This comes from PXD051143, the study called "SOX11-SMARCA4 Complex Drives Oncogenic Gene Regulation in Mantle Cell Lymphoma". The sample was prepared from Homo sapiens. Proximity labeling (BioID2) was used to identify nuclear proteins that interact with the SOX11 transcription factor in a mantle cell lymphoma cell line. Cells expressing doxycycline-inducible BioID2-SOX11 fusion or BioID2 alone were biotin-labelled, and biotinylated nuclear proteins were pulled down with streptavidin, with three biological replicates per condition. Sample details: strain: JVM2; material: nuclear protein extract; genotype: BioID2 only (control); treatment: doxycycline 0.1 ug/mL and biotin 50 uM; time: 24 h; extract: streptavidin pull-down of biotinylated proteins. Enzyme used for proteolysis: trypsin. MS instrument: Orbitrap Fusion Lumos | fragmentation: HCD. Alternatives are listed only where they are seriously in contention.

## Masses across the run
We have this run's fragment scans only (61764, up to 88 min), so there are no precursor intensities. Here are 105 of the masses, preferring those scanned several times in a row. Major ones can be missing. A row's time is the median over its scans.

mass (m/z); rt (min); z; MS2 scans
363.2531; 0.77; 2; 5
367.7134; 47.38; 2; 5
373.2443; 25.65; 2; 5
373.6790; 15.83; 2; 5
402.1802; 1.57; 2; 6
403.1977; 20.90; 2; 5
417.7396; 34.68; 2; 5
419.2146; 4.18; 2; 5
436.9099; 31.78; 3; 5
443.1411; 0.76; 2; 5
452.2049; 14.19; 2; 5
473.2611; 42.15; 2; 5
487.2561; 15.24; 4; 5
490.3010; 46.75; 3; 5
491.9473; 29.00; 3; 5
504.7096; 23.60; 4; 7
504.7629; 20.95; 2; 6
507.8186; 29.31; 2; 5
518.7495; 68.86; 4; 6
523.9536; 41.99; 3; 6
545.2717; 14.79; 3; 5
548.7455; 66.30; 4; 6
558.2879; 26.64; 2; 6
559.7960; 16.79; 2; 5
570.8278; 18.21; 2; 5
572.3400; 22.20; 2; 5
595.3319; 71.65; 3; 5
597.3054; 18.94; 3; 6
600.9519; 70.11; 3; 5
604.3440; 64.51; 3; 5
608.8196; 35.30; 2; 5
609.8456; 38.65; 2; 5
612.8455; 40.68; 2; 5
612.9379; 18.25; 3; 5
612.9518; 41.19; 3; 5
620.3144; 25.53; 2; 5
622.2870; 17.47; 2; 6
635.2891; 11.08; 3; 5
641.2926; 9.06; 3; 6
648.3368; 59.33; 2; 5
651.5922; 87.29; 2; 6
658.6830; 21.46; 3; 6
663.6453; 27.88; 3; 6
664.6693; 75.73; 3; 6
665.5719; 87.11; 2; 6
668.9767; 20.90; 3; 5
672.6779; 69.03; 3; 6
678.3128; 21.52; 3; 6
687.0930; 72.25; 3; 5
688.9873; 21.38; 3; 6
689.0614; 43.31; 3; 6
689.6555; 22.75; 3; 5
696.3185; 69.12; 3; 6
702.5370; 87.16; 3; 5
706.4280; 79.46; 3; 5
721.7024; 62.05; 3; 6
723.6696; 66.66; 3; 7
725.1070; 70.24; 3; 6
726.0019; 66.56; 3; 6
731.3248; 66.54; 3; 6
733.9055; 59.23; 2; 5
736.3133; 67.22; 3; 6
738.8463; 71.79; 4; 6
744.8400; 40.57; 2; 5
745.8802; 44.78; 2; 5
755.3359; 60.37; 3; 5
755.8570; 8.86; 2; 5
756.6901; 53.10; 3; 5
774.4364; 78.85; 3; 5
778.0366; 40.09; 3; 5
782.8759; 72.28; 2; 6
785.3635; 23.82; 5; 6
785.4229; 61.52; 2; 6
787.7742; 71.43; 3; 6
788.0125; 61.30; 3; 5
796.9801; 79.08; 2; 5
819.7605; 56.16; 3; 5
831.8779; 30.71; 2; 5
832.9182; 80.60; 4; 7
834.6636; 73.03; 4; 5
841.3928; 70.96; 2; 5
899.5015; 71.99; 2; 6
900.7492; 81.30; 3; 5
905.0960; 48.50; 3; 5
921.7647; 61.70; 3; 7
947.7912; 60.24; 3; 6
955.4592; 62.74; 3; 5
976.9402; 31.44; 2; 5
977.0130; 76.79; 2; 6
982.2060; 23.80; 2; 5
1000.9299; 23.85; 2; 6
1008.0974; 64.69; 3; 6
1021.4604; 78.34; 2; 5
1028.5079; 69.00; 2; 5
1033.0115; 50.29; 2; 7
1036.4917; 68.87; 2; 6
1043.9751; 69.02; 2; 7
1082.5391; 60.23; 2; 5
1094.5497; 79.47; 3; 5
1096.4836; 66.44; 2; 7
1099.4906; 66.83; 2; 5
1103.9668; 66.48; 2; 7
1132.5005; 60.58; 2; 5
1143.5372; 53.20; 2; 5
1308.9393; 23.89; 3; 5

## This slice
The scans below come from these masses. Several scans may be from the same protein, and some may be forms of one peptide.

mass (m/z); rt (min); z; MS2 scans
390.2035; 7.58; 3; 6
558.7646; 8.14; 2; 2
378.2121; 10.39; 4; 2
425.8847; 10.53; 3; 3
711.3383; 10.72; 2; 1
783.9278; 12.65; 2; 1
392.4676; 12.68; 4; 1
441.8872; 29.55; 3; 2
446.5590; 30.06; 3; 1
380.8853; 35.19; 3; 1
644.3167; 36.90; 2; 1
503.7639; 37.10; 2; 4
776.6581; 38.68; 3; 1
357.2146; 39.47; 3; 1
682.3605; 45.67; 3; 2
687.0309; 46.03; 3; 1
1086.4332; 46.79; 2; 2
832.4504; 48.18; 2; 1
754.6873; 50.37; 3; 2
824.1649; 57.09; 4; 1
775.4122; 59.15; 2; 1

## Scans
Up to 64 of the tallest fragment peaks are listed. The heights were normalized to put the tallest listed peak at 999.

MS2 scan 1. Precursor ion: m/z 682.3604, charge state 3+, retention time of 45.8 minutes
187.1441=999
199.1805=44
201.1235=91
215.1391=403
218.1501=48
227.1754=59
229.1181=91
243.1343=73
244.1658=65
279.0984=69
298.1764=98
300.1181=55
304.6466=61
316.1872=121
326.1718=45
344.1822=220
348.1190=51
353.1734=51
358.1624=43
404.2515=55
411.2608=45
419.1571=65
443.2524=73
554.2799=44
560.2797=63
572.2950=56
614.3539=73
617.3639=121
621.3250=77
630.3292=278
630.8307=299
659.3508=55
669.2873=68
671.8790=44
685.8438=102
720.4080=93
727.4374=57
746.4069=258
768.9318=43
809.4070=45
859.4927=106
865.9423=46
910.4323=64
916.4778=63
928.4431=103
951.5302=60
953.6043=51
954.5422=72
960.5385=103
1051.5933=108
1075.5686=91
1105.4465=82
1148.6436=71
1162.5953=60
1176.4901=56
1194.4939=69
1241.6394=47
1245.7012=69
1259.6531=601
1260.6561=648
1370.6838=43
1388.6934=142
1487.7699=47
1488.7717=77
Marked peaks: 187.1441 [a2]; 1260.6561 [y11 iso1]; 1259.6531 [y11]; 215.1391 [b2]; 630.8307 [y11²⁺ iso1]; 630.3292 [y11²⁺]; 746.4069 [y6]; 344.1822 [TLE internal]; 1388.6934 [y12]; 316.1872 [b3]; 617.3639 [y5]; 859.4927 [y7]; 960.5385 [y8]; 685.8438 [y12-H2O²⁺]; 298.1764 [b3-H2O]; 229.1181 [EV internal]; 1075.5686 [y9]; 201.1235 [y2-NH3]; 1488.7717 [y13 iso1]; 621.3250 [y11-H2O²⁺]; 243.1343 [LE internal]; 443.2524 [TLEV internal]; 1162.5953 [y10]; 404.2515 [y3]; 300.1181 [PSD internal]; 218.1501 [y2]; 1487.7699 [y13]; 1241.6394 [y11-H2O]; 326.1718 [VEP internal]; 411.2608 [b4-H2O]; 1370.6838 [y12-H2O]; 358.1624 [EVE internal]
Assignment: TITLEVEPSDTIENVK(cm)AK (0.75)
Protein: Ubiquitin-ribosomal protein eS31 fusion protein (RPS27A, P62979) (or a close relative), if the peptide is right

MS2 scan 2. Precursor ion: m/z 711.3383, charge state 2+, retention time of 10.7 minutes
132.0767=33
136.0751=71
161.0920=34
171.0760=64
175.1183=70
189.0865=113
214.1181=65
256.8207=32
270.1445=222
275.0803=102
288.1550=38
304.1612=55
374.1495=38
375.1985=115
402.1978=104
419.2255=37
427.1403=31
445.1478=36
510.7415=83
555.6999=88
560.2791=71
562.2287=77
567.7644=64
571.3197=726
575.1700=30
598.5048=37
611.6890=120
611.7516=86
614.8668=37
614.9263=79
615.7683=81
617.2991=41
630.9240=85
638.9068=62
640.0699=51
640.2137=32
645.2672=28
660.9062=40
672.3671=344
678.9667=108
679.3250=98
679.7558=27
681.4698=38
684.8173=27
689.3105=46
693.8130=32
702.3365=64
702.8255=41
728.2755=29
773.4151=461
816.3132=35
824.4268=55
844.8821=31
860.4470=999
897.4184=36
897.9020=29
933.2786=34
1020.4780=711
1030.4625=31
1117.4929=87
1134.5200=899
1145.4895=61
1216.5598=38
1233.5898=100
Marked peaks: 860.4470 [y8]; 1134.5200 [y10]; 571.3197 [y5]; 1020.4780 [y9]; 773.4151 [y7]; 672.3671 [y6]; 270.1445 [b3-H2O]; 375.1985 [y3]; 189.0865 [b2]; 402.1978 [b4]; 275.0803 [NC(cam) internal]; 1233.5898 [y11]; 1117.4929 [y10-NH3]; 510.7415 [y9²⁺]; 562.2287 [b5]; 175.1183 [y1]; 214.1181 [VN internal]; 171.0760 [b2-H2O]; 567.7644 [y10²⁺]; 702.3365 [parent-H2O²⁺]; 304.1612 [y2]; 702.8255 [parent-NH3²⁺]; 617.2991 [y11²⁺]; 374.1495 [VNC(cam) internal]; 288.1550 [b3]; 1216.5598 [y11-NH3]; 161.0920 [a2]
Assignment: STVNC(cam)STTPVAER (0.99)
Protein: Nuclear pore complex protein Nup88 (NUP88, Q99567)

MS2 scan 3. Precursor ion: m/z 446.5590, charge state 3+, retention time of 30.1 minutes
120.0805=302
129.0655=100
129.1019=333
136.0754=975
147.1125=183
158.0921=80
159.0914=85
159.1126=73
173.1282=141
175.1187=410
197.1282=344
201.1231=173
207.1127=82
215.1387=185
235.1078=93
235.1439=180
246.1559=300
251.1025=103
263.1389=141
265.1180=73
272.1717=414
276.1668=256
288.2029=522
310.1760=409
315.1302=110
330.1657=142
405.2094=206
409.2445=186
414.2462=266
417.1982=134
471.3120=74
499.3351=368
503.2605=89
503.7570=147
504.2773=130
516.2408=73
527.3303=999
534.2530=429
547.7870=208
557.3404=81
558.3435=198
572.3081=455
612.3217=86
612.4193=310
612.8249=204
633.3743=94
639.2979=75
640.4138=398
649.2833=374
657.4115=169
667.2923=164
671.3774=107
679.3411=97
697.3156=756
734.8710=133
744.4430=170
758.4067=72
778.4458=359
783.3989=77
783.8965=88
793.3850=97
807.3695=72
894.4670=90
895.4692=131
Marked peaks: 136.0754 [immonium Y]; 572.3081 [y4]; 310.1760 [y2]; 649.2833 [b5-H2O]; 129.1019 [y1-H2O]; 409.2445 [y3]; 147.1125 [y1]; 667.2923 [b5]; 330.1657 [b2]; 173.1282 [a1]; 417.1982 [b3]; 671.3774 [y5]; 639.2979 [a5]; 758.4067 [y6]
Assignment: K(lac)ESYSVYVYK (0.75)
Protein: Histone H2B type 1-D (H2BC5, P58876) (or a close relative), if the peptide is right

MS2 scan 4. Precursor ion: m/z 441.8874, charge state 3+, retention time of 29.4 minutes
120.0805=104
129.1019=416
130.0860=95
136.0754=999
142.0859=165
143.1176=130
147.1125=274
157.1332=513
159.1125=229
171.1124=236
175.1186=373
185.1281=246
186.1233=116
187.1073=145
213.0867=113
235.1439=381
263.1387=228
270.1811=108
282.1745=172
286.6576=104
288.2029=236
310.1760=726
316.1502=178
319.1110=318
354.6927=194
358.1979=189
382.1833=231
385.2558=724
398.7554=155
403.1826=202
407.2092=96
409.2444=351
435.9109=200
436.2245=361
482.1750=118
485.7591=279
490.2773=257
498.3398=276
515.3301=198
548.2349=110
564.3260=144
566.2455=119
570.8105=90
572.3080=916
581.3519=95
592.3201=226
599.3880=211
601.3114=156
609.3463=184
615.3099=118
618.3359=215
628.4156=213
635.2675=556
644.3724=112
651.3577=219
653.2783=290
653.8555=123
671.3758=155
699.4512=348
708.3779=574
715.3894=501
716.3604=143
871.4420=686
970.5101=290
Marked peaks: 136.0754 [immonium Y]; 572.3080 [y4]; 310.1760 [y2]; 635.2675 [b5-H2O]; 129.1019 [y1-H2O]; 409.2444 [y3]; 653.2783 [b5]; 147.1125 [y1]; 159.1125 [a1]; 403.1826 [b3]; 316.1502 [b2]; 671.3758 [y5]; 566.2455 [b4]; 548.2349 [b4-H2O]; 286.6576 [y4²⁺]; 130.0860 [y1-NH3]
Assignment: K(cm)ESYSVYVYK (0.75)
Protein: Histone H2B type 1-D (H2BC5, P58876) (or a close relative), if the peptide is right

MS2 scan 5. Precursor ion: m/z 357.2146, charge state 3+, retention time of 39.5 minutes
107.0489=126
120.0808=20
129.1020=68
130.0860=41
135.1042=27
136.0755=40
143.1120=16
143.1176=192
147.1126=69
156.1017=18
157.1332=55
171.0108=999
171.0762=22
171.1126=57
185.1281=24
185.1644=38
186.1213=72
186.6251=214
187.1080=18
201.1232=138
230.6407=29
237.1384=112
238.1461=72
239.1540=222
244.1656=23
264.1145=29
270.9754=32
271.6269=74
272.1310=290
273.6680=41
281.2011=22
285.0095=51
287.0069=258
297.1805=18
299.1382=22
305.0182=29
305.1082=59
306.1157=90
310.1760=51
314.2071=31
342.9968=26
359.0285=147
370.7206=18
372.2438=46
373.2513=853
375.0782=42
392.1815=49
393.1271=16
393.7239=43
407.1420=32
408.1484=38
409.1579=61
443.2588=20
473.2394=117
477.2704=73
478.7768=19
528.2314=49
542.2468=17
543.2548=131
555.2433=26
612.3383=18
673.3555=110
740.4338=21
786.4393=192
Marked peaks: 786.4393 [y5]; 473.2394 [y3]; 673.3555 [y4]; 147.1126 [y1]; 129.1020 [y1-H2O]; 157.1332 [a2]; 310.1760 [y2]; 393.7239 [y5²⁺]; 130.0860 [y1-NH3]; 136.0755 [immonium Y]; 185.1281 [b2]; 443.2588 [y6²⁺]; 478.7768 [y7²⁺]
Assignment: LAVLK(lac)YYK (0.40)
Protein: Ubiquitin-ribosomal protein eS31 fusion protein (RPS27A, P62979), if the peptide is right

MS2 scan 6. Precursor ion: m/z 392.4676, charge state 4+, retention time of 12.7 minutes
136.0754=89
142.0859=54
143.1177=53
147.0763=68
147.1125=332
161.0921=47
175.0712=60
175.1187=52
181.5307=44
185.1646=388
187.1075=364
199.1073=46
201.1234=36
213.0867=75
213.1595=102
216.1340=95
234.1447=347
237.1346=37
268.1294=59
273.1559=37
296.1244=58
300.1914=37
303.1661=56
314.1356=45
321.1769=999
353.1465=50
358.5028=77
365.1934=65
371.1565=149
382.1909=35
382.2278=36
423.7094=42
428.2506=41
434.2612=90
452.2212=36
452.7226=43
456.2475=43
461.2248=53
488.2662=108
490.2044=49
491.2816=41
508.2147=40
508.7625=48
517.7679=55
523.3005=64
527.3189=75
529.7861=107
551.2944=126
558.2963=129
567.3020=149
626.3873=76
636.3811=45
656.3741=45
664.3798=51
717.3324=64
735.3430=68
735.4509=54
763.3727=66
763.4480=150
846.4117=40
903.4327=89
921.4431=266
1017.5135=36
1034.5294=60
Marked peaks: 321.1769 [y3]; 185.1646 [a2]; 234.1447 [y2]; 147.1125 [y1]; 763.4480 [b6]; 567.3020 [b10²⁺]; 371.1565 [PDTG internal]; 558.2963 [b10-H2O²⁺]; 551.2944 [K(cm)QVH internal]; 488.2662 [b8²⁺]; 529.7861 [b9-H2O²⁺]; 213.1595 [b2]; 216.1340 [y2-H2O]; 434.2612 [y4]; 626.3873 [b5]; 527.3189 [b4]; 213.0867 [PD internal]; 147.0763 [SS-CO internal]; 365.1934 [QVH internal]; 175.0712 [SS internal]; 296.1244 [PDT-H2O internal]; 303.1661 [y3-H2O]; 735.4509 [a6]; 161.0921 [y3²⁺]; 314.1356 [PDT internal]; 428.2506 [LK(cm)Q internal]; 491.2816 [y5]; 237.1346 [VH internal]; 300.1914 [LK(cm) internal]; 201.1234 [IS internal]; 382.2278 [b6²⁺]
Assignment: VLK(cm)QVHPDTGISSK (0.70)
Protein: Histone H2B type 1-D (H2BC5, P58876) (or a close relative), if the peptide is right

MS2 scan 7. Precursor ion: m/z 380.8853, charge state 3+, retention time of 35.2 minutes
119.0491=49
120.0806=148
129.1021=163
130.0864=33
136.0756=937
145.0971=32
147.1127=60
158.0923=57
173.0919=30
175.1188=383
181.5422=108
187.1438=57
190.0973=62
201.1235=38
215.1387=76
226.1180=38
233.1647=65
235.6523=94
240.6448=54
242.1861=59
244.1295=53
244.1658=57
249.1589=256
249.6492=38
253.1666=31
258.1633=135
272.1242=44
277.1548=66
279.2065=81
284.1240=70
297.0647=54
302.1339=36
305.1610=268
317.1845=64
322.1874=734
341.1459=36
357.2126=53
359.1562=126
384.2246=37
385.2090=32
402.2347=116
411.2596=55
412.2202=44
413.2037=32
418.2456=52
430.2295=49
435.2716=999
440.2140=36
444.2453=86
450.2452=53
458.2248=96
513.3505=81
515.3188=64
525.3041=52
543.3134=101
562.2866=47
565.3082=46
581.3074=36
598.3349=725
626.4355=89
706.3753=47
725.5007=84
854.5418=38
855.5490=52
Marked peaks: 435.2716 [y3]; 136.0756 [immonium Y]; 322.1874 [y2]; 598.3349 [y4]; 175.1188 [y1]; 305.1610 [y2-NH3]; 249.1589 [YI-CO internal]; 120.0806 [immonium F]; 543.3134 [b5]; 444.2453 [b4]; 284.1240 [DSV-H2O internal]; 277.1548 [YI internal]; 515.3188 [a5]; 242.1861 [b2]; 158.0923 [y1-NH3]; 244.1295 [KD internal]; 357.2126 [b3]; 525.3041 [b5-H2O]; 418.2456 [y3-NH3]; 430.2295 [KDSV internal]; 706.3753 [b6]; 302.1339 [DSV internal]; 581.3074 [y4-NH3]
Assignment: LKDSVYIFR (0.95)
Protein: General transcription factor 3C polypeptide 5 (GTF3C5, Q9Y5Q8)

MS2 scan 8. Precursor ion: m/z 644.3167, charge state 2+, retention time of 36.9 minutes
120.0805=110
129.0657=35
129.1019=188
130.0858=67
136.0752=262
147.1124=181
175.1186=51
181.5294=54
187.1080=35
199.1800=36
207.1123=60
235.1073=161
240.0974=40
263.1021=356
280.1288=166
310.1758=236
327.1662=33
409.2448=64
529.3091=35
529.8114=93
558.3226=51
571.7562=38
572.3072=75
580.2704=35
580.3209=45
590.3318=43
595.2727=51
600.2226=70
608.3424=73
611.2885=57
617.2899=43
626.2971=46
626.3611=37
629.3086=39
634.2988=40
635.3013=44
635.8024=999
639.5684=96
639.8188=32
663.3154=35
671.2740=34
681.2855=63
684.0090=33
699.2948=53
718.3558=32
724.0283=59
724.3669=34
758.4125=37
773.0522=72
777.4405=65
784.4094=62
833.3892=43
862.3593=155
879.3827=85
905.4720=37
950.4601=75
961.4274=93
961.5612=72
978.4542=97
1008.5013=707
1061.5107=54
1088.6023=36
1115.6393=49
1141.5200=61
Marked peaks: 635.8024 [parent-NH3²⁺]; 1008.5013 [y8]; 263.1021 [b2-NH3]; 136.0752 [immonium Y]; 310.1758 [y2]; 129.1019 [y1-H2O]; 147.1124 [y1]; 280.1288 [b2]; 862.3593 [b7-NH3]; 978.4542 [b8]; 961.4274 [b8-NH3]; 879.3827 [b7]; 572.3072 [y4]; 950.4601 [a8]; 600.2226 [b5-NH3]; 130.0858 [y1-NH3]; 409.2448 [y3]; 1141.5200 [b9]; 699.2948 [b6-NH3]; 635.3013 [parent-H2O²⁺]; 571.7562 [y9-NH3²⁺]; 758.4125 [y6]; 580.2704 [y9²⁺]; 187.1080 [SV internal]
Assignment: KESYSVYVYK + a sodium ion in place of a proton (+21.982 Da) (site open) (0.90)
Protein: Histone H2B type 1-D (H2BC5, P58876) (or a close relative)

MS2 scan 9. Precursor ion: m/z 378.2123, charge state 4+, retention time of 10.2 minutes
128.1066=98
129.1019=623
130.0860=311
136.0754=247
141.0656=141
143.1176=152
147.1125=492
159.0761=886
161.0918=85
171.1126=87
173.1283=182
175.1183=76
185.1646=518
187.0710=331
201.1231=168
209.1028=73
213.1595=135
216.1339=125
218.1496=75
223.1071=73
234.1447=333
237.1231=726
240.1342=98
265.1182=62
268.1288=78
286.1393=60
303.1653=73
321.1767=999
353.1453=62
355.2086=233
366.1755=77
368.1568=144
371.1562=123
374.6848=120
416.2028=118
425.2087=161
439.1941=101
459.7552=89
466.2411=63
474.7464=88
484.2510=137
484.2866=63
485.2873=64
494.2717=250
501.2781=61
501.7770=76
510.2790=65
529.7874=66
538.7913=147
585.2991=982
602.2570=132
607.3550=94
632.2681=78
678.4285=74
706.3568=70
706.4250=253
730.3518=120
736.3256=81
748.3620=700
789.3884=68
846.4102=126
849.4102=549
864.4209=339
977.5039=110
Marked peaks: 321.1767 [y3]; 585.2991 [y11²⁺]; 129.1019 [y1-H2O]; 185.1646 [a2]; 147.1125 [y1]; 234.1447 [y2]; 130.0860 [y1-NH3]; 706.4250 [b6]; 494.2717 [KQ(deam)VH internal]; 538.7913 [b10²⁺]; 213.1595 [b2]; 216.1339 [y2-H2O]; 371.1562 [PDTG internal]; 459.7552 [b8²⁺]; 161.0918 [y3²⁺]; 366.1755 [Q(deam)VH internal]; 501.7770 [b9-H2O²⁺ iso1]; 678.4285 [a6]; 303.1653 [y3-H2O]; 529.7874 [b10-H2O²⁺]; 510.2790 [b9²⁺]; 501.2781 [b9-H2O²⁺]
Assignment: VLKQ(deam)VHPDTGISSK (0.95)
Protein: Histone H2B type 1-D (H2BC5, P58876) (or a close relative)

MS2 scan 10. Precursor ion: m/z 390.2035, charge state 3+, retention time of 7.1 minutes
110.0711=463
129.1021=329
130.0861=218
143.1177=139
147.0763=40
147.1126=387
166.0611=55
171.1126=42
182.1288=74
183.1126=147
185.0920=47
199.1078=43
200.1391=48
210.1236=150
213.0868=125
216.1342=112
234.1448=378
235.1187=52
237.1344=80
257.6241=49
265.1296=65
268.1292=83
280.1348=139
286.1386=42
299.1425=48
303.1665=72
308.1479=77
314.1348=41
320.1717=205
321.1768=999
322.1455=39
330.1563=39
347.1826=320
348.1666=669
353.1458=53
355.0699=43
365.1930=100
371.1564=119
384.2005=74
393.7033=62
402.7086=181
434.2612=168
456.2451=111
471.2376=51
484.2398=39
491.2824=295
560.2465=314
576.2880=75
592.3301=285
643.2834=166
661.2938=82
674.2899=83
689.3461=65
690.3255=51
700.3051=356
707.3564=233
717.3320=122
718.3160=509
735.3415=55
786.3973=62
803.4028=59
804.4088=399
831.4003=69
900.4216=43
Relative to scan 9, this peptide measures about 341.23 Da lighter. Recurring here: that scan's y1, y2 and y3. Shifted by that mass: scan 9's b6 to 365.1930 (b3 here).
Marked peaks: 321.1768 [y3]; 348.1666 [b3-NH3]; 718.3160 [b7-NH3]; 110.0711 [immonium H]; 804.4088 [y8]; 147.1126 [y1]; 234.1448 [y2]; 129.1021 [y1-H2O]; 347.1826 [b3-H2O]; 560.2465 [b5-NH3]; 491.2824 [y5]; 592.3301 [y6]; 707.3564 [y7]; 130.0861 [y1-NH3]; 402.7086 [y8²⁺]; 434.2612 [y4]; 210.1236 [b2-H2O]; 280.1348 [b5-H2O²⁺]; 143.1177 [GI-CO internal]; 213.0868 [PD internal]; 717.3320 [b7-H2O]; 371.1564 [PDTG internal]; 216.1342 [y2-H2O]; 365.1930 [b3]; 661.2938 [b6-NH3]; 237.1344 [VH internal]; 384.2005 [parent-H2O³⁺]; 303.1665 [y3-H2O]; 831.4003 [b8-NH3]; 689.3461 [y7-H2O]; 786.3973 [y8-H2O]; 393.7033 [y8-H2O²⁺]; 735.3415 [b7]; 235.1187 [HP internal]; 690.3255 [y7-NH3]; 471.2376 [y9²⁺]; 200.1391 [a2]; 185.0920 [PD-CO internal]; 171.1126 [GI internal]; 314.1348 [PDT internal]; 484.2398 [PDTGI internal]
Assignment: QVHPDTGISSK (0.99)
Protein: Histone H2B type 1-D (H2BC5, P58876) (or a close relative)

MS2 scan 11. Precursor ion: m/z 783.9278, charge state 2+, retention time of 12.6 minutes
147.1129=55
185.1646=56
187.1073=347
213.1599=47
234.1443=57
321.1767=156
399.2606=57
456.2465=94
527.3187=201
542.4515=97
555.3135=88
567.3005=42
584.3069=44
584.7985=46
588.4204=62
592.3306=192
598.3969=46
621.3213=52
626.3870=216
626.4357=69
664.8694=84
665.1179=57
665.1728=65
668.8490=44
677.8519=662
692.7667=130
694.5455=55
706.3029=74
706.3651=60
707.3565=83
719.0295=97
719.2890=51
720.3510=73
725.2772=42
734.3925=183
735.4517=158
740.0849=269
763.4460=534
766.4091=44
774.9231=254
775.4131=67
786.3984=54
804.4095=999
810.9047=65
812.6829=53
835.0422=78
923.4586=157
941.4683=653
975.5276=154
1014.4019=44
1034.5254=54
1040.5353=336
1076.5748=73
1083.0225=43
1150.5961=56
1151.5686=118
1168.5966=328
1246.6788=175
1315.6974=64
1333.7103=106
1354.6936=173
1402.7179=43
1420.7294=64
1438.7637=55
Relative to scan 9, the neutral mass is about 57.02 Da heavier. The peaks in common include that scan's b2, y1, y2 and y3. Moved by the same mass, divided by the ion's charge: that scan's b6 to 763.4460, b10²⁺ to 567.3005.
Marked peaks: 804.4095 [y8]; 677.8519 [y12²⁺]; 941.4683 [y9]; 763.4460 [b6]; 1040.5353 [y10]; 1168.5966 [y11]; 774.9231 [parent-H2O²⁺]; 626.3870 [b5]; 527.3187 [b4]; 592.3306 [y6]; 734.3925 [y13²⁺]; 1246.6788 [b11]; 1354.6936 [y12]; 735.4517 [a6]; 923.4586 [y9-H2O]; 321.1767 [y3]; 975.5276 [b8]; 1151.5686 [y11-NH3]; 1333.7103 [b12]; 707.3565 [y7]; 1076.5748 [b9]; 775.4131 [parent-NH3²⁺]; 1315.6974 [b12-H2O]; 399.2606 [b3]; 234.1443 [y2]; 185.1646 [a2]; 147.1129 [y1]; 786.3984 [y8-H2O]; 213.1599 [b2]; 584.7985 [y11²⁺]; 668.8490 [y12-H2O²⁺]; 567.3005 [b10²⁺]
Assignment: VLK(cm)QVHPDTGISSK (0.75)
Protein: Histone H2B type 1-D (H2BC5, P58876) (or a close relative), if the peptide is right

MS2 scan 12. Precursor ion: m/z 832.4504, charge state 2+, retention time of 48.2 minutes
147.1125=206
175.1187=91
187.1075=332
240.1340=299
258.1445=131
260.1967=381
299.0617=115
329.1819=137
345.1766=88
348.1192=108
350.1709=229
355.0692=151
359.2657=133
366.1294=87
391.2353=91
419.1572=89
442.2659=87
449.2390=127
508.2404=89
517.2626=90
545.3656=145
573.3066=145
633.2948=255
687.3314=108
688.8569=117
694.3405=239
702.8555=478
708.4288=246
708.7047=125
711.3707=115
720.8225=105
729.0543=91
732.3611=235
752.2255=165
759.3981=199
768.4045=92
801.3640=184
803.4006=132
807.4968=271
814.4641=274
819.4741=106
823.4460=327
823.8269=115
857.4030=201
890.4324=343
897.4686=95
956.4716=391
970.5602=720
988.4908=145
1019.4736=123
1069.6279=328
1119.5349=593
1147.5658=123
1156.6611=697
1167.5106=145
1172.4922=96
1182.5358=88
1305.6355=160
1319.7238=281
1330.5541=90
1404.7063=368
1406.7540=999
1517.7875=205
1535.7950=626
Against scan 8, the neutral mass is about 376.27 Da heavier. Recurring here: that scan's y1. Moved by the same mass, divided by the ion's charge: scan 8's b9 to 1517.7875 (b12 here), y9²⁺ to 768.4045 (y12²⁺ here).
Marked peaks: 1406.7540 [y11]; 970.5602 [y7]; 1156.6611 [y9]; 1535.7950 [y12]; 1119.5349 [b9]; 702.8555 [b11²⁺]; 956.4716 [b8]; 260.1967 [y2]; 1404.7063 [b11]; 187.1075 [SV internal]; 1069.6279 [y8]; 823.4460 [parent-H2O²⁺]; 240.1340 [b2-H2O]; 1319.7238 [y10]; 807.4968 [y6]; 708.4288 [y5]; 694.3405 [b6]; 350.1709 [YK(cm) internal]; 147.1125 [y1]; 1517.7875 [b12]; 857.4030 [b7]; 759.3981 [b12²⁺]; 1305.6355 [b10]; 545.3656 [y4]; 359.2657 [y3]; 258.1445 [b2]; 449.2390 [VYK(cm) internal]; 768.4045 [y12²⁺]; 508.2404 [b4]; 345.1766 [b3]
Assignment: KESYSVYVYK(cm)VLK (0.75)
Protein: Histone H2B type 1-D (H2BC5, P58876) (or a close relative), if the peptide is right

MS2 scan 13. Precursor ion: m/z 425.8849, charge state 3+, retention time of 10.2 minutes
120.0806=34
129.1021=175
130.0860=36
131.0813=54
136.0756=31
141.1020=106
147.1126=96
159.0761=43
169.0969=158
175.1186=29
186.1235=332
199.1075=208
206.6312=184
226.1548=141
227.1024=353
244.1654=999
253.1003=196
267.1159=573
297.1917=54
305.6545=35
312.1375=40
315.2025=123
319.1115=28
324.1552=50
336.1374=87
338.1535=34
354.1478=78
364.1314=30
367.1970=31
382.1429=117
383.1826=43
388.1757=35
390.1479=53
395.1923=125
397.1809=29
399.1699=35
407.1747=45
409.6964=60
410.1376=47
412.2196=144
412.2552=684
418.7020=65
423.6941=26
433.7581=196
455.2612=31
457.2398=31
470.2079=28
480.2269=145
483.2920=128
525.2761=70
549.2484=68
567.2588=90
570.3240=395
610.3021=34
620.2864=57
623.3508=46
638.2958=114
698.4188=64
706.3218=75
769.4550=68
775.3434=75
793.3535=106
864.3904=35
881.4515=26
Marked peaks: 244.1654 [y2]; 412.2552 [y4]; 570.3240 [y6]; 206.6312 [y4²⁺]; 129.1021 [y1-H2O]; 226.1548 [y2-H2O]; 483.2920 [y5]; 315.2025 [y3]; 793.3535 [b7]; 147.1126 [y1]; 706.3218 [b6]; 775.3434 [b7-H2O]; 698.4188 [y7]; 297.1917 [y3-H2O]; 130.0860 [y1-NH3]; 388.1757 [b7-H2O²⁺]; 864.3904 [b8]; 397.1809 [b7²⁺]; 423.6941 [b8-H2O²⁺]
Assignment: MPEPTKSAPAPK with a sodium ion in place of a proton (+21.982 Da); the site is not settled (0.90)
Protein: Histone H2B type 1-D (H2BC5, P58876)

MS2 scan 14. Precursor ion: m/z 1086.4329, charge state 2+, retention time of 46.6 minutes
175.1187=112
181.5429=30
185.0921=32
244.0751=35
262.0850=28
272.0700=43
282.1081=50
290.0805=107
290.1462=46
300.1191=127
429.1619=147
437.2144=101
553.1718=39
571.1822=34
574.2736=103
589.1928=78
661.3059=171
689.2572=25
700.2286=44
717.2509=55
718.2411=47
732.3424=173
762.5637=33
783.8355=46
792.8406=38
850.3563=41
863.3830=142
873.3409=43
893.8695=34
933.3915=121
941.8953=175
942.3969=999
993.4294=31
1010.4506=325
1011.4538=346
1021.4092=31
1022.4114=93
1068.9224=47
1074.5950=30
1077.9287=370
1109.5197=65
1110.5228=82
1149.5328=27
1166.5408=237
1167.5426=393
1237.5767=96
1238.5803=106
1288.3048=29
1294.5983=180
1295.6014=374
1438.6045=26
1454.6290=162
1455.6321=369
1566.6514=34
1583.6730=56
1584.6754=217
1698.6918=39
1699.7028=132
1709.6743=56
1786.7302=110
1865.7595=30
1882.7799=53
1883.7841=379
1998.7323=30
Marked peaks: 1077.9287 [parent-NH3²⁺]; 1011.4538 [y8 iso1]; 1010.4506 [y8]; 1166.5408 [y10]; 1294.5983 [y12]; 941.8953 [y17²⁺]; 732.3424 [y6]; 661.3059 [y5]; 1454.6290 [y13]; 429.1619 [PSDE internal]; 863.3830 [y7]; 300.1191 [PSD internal]; 933.3915 [y17-NH3²⁺]; 175.1187 [y1]; 290.0805 [b2]; 1238.5803 [y11 iso1]; 574.2736 [y4]; 437.2144 [y3]; 1237.5767 [y11]; 1110.5228 [y9 iso1]; 589.1928 [b5]; 1109.5197 [y9]; 1583.6730 [y14]; 1882.7799 [y17]; 282.1081 [PSD-H2O internal]; 718.2411 [b6]; 290.1462 [y2]; 700.2286 [b6-H2O]; 272.0700 [b2-H2O]; 1698.6918 [y15]; 571.1822 [b5-H2O]; 1566.6514 [y14-NH3]; 185.0921 [PS internal]; 993.4294 [y8-NH3]; 1865.7595 [y17-NH3]; 262.0850 [a2]
Assignment: EC(cam)PSDEC(cam)GAGVFMASHFDR (0.99)
Protein: Ubiquitin-ribosomal protein eS31 fusion protein (RPS27A, P62979)

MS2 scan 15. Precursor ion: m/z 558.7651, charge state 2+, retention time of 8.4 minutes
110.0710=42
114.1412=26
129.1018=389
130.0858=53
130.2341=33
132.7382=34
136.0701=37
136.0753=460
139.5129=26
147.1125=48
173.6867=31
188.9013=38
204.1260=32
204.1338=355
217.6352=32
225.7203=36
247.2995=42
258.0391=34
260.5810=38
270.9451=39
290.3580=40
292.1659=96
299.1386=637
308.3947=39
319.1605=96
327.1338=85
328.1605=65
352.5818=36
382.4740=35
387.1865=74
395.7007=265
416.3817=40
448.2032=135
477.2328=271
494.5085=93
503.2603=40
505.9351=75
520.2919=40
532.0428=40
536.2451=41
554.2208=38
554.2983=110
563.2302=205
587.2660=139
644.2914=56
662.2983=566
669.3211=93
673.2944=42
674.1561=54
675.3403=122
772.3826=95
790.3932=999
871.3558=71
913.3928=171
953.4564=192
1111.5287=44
Marked peaks: 790.3932 [y7]; 299.1386 [a2]; 662.2983 [y6]; 136.0753 [immonium Y]; 129.1018 [y1-H2O]; 204.1338 [y2]; 477.2328 [y8²⁺]; 395.7007 [y7²⁺]; 563.2302 [y5]; 953.4564 [y8]; 913.3928 [b7]; 448.2032 [y4]; 554.2983 [b4]; 292.1659 [YK internal]; 319.1605 [y3]; 772.3826 [y7-H2O]; 669.3211 [b5]; 327.1338 [b2]; 387.1865 [y7-NH3²⁺]; 644.2914 [y6-H2O]; 130.0858 [y1-NH3]; 147.1125 [y1]
Assignment: YYKVDEN(deam)GK (0.99)
Protein: Ubiquitin-ribosomal protein eS31 fusion protein (RPS27A, P62979)

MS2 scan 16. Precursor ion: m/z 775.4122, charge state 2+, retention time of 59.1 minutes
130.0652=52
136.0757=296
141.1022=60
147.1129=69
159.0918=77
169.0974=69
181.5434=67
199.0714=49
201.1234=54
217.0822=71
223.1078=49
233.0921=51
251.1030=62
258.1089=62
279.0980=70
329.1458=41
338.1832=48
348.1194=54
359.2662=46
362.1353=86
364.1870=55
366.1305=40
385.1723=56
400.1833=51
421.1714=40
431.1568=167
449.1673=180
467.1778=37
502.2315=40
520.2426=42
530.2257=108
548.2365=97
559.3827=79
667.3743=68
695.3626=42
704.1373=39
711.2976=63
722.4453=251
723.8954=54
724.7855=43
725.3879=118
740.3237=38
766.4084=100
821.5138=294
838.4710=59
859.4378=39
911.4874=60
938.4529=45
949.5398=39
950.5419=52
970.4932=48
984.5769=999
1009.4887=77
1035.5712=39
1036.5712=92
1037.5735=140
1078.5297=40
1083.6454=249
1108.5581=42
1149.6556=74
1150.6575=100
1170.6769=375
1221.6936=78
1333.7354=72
Marked peaks: 984.5769 [y7]; 1170.6769 [y9]; 136.0757 [immonium Y]; 821.5138 [y6]; 722.4453 [y5]; 1083.6454 [y8]; 449.1673 [b4-H2O]; 766.4084 [parent-H2O²⁺]; 548.2365 [b5-H2O]; 362.1353 [b3-H2O]; 559.3827 [y4]; 1333.7354 [y10]; 217.0822 [b2]; 147.1129 [y1]; 667.3743 [y10²⁺]; 711.2976 [b6-H2O]; 251.1030 [SY internal]; 364.1870 [YK(lac) internal]; 233.0921 [SY-H2O internal]; 223.1078 [SY-CO internal]; 199.0714 [b2-H2O]; 359.2662 [y3]; 467.1778 [b4]
Assignment: ESYSVYVYK(lac)VLK (0.75)
Protein: Histone H2B type 1-D (H2BC5, P58876) (or a close relative), if the peptide is right

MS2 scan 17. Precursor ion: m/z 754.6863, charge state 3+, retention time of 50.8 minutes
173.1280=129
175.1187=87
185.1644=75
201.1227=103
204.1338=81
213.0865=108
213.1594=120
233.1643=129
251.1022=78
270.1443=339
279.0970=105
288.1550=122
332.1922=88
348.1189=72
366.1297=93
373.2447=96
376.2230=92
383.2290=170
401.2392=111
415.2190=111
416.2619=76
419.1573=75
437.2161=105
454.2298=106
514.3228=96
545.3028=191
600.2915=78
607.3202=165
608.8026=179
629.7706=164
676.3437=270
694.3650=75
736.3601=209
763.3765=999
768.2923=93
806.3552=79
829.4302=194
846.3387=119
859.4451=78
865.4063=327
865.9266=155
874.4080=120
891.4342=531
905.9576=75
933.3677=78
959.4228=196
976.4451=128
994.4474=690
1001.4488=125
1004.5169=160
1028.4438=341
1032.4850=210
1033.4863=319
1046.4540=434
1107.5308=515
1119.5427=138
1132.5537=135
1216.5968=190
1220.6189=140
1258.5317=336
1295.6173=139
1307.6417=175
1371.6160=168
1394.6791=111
Marked peaks: 763.3765 [y6]; 891.4342 [y7]; 1046.4540 [b9]; 1028.4438 [b9-H2O]; 1258.5317 [b11]; 676.3437 [y5]; 959.4228 [b8]; 545.3028 [y4]; 1216.5968 [y10]; 608.8026 [y10²⁺]; 1371.6160 [b12]; 629.7706 [b11²⁺]; 1004.5169 [y8]; 1119.5427 [y9]; 173.1280 [LS-CO internal]; 233.1643 [a2]; 1001.4488 [y17²⁺]; 874.4080 [y7-NH3]; 846.3387 [b7]; 213.0865 [PD internal]; 454.2298 [PDLQ internal]; 437.2161 [y7-H2O²⁺]; 201.1227 [LS internal]; 175.1187 [y1]; 600.2915 [y10-NH3²⁺]; 416.2619 [y3]; 348.1189 [SME internal]
Assignment: IFC(pam)C(cam)HGGLSPDLQSMEQIR (0.70)
Protein: Serine/threonine-protein phosphatase PP1-alpha catalytic subunit (PPP1CA, P62136) (or a close relative), if the peptide is right

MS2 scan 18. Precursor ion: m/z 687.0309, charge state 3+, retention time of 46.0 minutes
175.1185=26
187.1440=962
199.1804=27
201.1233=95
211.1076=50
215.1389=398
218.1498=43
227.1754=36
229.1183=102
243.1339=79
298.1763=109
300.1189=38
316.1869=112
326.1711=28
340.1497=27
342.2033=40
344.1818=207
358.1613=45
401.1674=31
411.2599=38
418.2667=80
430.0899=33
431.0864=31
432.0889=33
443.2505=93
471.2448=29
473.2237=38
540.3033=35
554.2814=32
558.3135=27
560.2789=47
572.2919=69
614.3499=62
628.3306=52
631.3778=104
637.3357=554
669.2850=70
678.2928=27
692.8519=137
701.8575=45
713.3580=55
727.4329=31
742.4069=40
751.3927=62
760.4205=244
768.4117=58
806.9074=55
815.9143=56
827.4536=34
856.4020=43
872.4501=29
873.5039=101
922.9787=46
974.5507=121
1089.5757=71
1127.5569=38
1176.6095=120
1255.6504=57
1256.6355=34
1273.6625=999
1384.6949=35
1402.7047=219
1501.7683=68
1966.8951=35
Marked peaks: 1273.6625 [y11]; 187.1440 [a2]; 637.3357 [y11²⁺]; 215.1389 [b2]; 760.4205 [y6]; 1402.7047 [y12]; 344.1818 [TLE internal]; 692.8519 [y12-H2O²⁺]; 974.5507 [y8]; 1176.6095 [y10]; 316.1869 [b3]; 298.1763 [b3-H2O]; 631.3778 [y5]; 229.1183 [EV internal]; 873.5039 [y7]; 201.1233 [y2-NH3]; 443.2505 [TLEV internal]; 418.2667 [y3]; 243.1339 [LE internal]; 1089.5757 [y9]; 1501.7683 [y13]; 614.3499 [y5-NH3]; 751.3927 [y13²⁺]; 768.4117 [b7-H2O]; 1255.6504 [y11-H2O]; 815.9143 [y14²⁺]; 806.9074 [y14-H2O²⁺]; 628.3306 [y11-H2O²⁺]; 211.1076 [EV-H2O internal]; 922.9787 [y16²⁺]; 701.8575 [y12²⁺]; 358.1613 [EVE internal]; 218.1498 [y2]; 742.4069 [y6-H2O]; 342.2033 [LEV internal]; 300.1189 [PSD internal]; 411.2599 [b4-H2O]; 540.3033 [b5-H2O]; 1384.6949 [y12-H2O]; 1256.6355 [y11-NH3]; 401.1674 [PSDT internal]; 471.2448 [LEVE internal]; 872.4501 [y15²⁺]; 326.1711 [VEP internal]; 558.3135 [b5]; 340.1497 [EVE-H2O internal]
Assignment: TITLEVEPSDTIENVK(lac)AK (0.30)
Protein: Ubiquitin-ribosomal protein eS31 fusion protein (RPS27A, P62979) (or a close relative), if the peptide is right

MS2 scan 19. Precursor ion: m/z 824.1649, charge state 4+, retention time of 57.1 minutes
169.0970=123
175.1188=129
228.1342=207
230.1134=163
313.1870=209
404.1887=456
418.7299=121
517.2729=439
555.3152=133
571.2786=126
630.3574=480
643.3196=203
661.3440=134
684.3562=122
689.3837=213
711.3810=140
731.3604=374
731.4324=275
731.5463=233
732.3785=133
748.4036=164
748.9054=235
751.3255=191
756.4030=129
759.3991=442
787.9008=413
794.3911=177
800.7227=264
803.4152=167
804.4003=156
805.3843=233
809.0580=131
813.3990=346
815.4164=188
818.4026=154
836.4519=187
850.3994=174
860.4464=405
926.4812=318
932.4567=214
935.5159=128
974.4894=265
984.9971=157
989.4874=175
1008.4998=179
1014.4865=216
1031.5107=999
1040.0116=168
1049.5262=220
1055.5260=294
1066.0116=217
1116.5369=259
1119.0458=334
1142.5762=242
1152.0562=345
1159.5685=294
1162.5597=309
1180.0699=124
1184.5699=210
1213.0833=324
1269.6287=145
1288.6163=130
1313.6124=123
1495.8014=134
Marked peaks: 1116.5369 [b19-NH3²⁺]; 748.9054 [y13²⁺ iso1]; 932.4567 [y8]; 689.3837 [b6]; 836.4519 [b7]; 1040.0116 [y18-H2O²⁺]; 803.4152 [y7]; 748.4036 [y13²⁺]; 661.3440 [y5]; 1495.8014 [y13]; 732.3785 [y6]; 175.1188 [y1]; 935.5159 [b8]; 1180.0699 [y20²⁺]; 418.7299 [b7²⁺]
Assignment: RPHNAIFVN(deam)FEDEEVPKQPLEAAAQTWR (0.75)
Protein: General transcription factor 3C polypeptide 5 (GTF3C5, Q9Y5Q8), if the peptide is right

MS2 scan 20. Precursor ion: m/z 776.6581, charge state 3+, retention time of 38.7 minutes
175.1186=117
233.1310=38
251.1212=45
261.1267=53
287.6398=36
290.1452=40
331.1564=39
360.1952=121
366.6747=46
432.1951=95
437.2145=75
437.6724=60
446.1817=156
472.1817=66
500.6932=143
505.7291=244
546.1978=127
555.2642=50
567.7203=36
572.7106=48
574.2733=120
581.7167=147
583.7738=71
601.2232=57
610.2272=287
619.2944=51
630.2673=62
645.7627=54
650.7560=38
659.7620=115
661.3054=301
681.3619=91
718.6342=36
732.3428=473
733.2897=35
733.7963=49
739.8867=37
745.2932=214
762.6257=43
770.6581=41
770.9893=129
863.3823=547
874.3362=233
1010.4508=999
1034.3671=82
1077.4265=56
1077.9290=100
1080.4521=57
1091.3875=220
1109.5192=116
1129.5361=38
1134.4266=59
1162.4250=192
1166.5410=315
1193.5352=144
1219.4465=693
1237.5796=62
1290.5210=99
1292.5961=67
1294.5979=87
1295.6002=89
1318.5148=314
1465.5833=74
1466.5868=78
Relative to scan 14, the neutral mass is about 156.10 Da heavier. Shared peaks include scan 14's y5, y6, y7, y8, y9, y10, y11 and y12. Moved by the same mass: scan 14's b2 to 446.1817 (b3 here), b5 to 745.2932 (b6 here), b6 to 874.3362 (b7 here).
Marked peaks: 1010.4508 [y8]; 1219.4465 [b11]; 863.3823 [y7]; 732.3428 [y6]; 1166.5410 [y10]; 1318.5148 [b12]; 661.3054 [y5]; 610.2272 [b11²⁺]; 505.7291 [y8²⁺]; 874.3362 [b7]; 1091.3875 [b9]; 745.2932 [b6]; 1162.4250 [b10]; 446.1817 [b3]; 581.7167 [b10²⁺]; 770.9893 [parent-NH3³⁺]; 546.1978 [b9²⁺]; 574.2733 [y4]; 175.1186 [y1]; 1109.5192 [y9]; 659.7620 [b12²⁺]; 1077.9290 [y19-NH3²⁺]; 1290.5210 [a12]; 432.1951 [y7²⁺]; 1295.6002 [y12 iso1]; 1294.5979 [y12]; 1034.3671 [b8]; 1466.5868 [b13 iso1]; 437.2145 [y3]; 1465.5833 [b13]; 583.7738 [y10²⁺]; 1237.5796 [y11]; 630.2673 [b5]; 437.6724 [b7²⁺]; 1134.4266 [a10]; 601.2232 [b11-H2O²⁺]; 1077.4265 [b19²⁺]; 619.2944 [y11²⁺]; 555.2642 [y9²⁺]; 733.7963 [b13²⁺ iso1]; 572.7106 [b10-H2O²⁺]; 366.6747 [y6²⁺]; 770.6581 [parent-H2O³⁺]; 290.1452 [y2]; 331.1564 [y5²⁺]; 650.7560 [b12-H2O²⁺]; 287.6398 [y4²⁺]; 733.2897 [b13²⁺]
Assignment: REC(cam)PSDEC(cam)GAGVFMASHFDR (0.99)
Protein: Ubiquitin-ribosomal protein eS31 fusion protein (RPS27A, P62979)

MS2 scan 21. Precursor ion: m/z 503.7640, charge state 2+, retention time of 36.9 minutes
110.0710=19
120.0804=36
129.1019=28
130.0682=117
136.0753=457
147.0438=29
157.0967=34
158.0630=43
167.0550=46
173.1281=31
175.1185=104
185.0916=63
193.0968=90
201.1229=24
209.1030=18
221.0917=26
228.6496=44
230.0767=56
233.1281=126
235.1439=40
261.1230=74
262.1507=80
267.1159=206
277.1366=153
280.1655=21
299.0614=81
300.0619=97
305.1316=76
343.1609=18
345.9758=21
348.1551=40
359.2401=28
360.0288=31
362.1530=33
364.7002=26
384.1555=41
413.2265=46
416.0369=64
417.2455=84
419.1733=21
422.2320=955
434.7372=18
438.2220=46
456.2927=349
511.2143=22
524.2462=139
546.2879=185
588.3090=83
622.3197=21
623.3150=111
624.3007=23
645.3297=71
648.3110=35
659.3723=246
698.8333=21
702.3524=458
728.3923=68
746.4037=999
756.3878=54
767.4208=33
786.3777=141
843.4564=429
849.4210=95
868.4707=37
Marked peaks: 746.4037 [y6]; 422.2320 [y7²⁺]; 136.0753 [immonium Y]; 843.4564 [y7]; 659.3723 [y5]; 546.2879 [y4]; 233.1281 [a2]; 175.1185 [y1]; 417.2455 [y3]; 261.1230 [b2]; 728.3923 [y6-H2O]; 185.0916 [PS internal]; 413.2265 [y7-H2O²⁺]; 348.1551 [b3]; 157.0967 [PS-CO internal]; 173.1281 [SL-CO internal]; 364.7002 [y6-H2O²⁺]; 201.1229 [SL internal]
Assignment: YPSLELER (0.99)
Protein: Heterochromatin protein 1-binding protein 3 (HP1BP3, Q5SSJ5)
Probable second peptide in the scan: GYYVFDSR [z=2] - 221.0917 [b2]; 262.1507 [y2]; 384.1555 [b3]; 524.2462 [y4]; 623.3150 [y5]; 786.3777 [y6]

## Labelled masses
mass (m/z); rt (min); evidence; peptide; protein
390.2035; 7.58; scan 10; QVHPDTGISSK; H2BC5 (or a close relative)
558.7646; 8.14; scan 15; YYKVDEN(deam)GK; RPS27A
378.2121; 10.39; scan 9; VLKQ(deam)VHPDTGISSK; H2BC5 (or a close relative)
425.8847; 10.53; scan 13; MPEPTKSAPAPK and a sodium ion in place of a proton (+21.982 Da), position not fixed by the fragments; H2BC5
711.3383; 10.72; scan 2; STVNC(cam)STTPVAER; NUP88
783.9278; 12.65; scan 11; VLK(cm)QVHPDTGISSK (uncertain); H2BC5 (or a close relative), if the peptide is right
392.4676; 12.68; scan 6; VLK(cm)QVHPDTGISSK (uncertain); H2BC5 (or a close relative), if the peptide is right
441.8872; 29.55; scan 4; K(cm)ESYSVYVYK (uncertain); H2BC5 (or a close relative), if the peptide is right
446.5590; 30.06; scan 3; K(lac)ESYSVYVYK (uncertain); H2BC5 (or a close relative), if the peptide is right
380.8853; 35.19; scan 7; LKDSVYIFR; GTF3C5
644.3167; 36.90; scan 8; KESYSVYVYK with a sodium ion in place of a proton (+21.982 Da); the site is not settled; H2BC5 (or a close relative)
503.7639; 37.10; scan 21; YPSLELER; HP1BP3
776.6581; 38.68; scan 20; REC(cam)PSDEC(cam)GAGVFMASHFDR; RPS27A
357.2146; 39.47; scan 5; LAVLK(lac)YYK (only a guess); RPS27A, if the peptide is right
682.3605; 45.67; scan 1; TITLEVEPSDTIENVK(cm)AK (uncertain); RPS27A (or a close relative), if the peptide is right
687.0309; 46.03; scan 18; TITLEVEPSDTIENVK(lac)AK (only a guess); RPS27A (or a close relative), if the peptide is right
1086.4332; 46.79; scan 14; EC(cam)PSDEC(cam)GAGVFMASHFDR; RPS27A
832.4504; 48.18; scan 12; KESYSVYVYK(cm)VLK (uncertain); H2BC5 (or a close relative), if the peptide is right
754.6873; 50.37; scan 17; IFC(pam)C(cam)HGGLSPDLQSMEQIR (uncertain); PPP1CA (or a close relative), if the peptide is right
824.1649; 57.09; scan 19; RPHNAIFVN(deam)FEDEEVPKQPLEAAAQTWR (uncertain); GTF3C5, if the peptide is right
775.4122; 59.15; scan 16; ESYSVYVYK(lac)VLK (uncertain); H2BC5 (or a close relative), if the peptide is right

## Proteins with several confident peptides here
- Scans 8, 9, 10 and 13: 4 peptides of Histone H2B type 1-D (H2BC5, P58876). These scans cover residues 1-12 and 35-58 of its 126 residues. 3 of the peptides could also come from a close relative. Scans 3, 4, 6, 11, 12 and 16 may belong here too.
- Scans 14, 15 and 20: 3 peptides of Ubiquitin-ribosomal protein eS31 fusion protein (RPS27A, P62979). These scans cover residues 105-113 and 119-138 of its 156 residues. Scans 1, 5 and 18 may belong here too.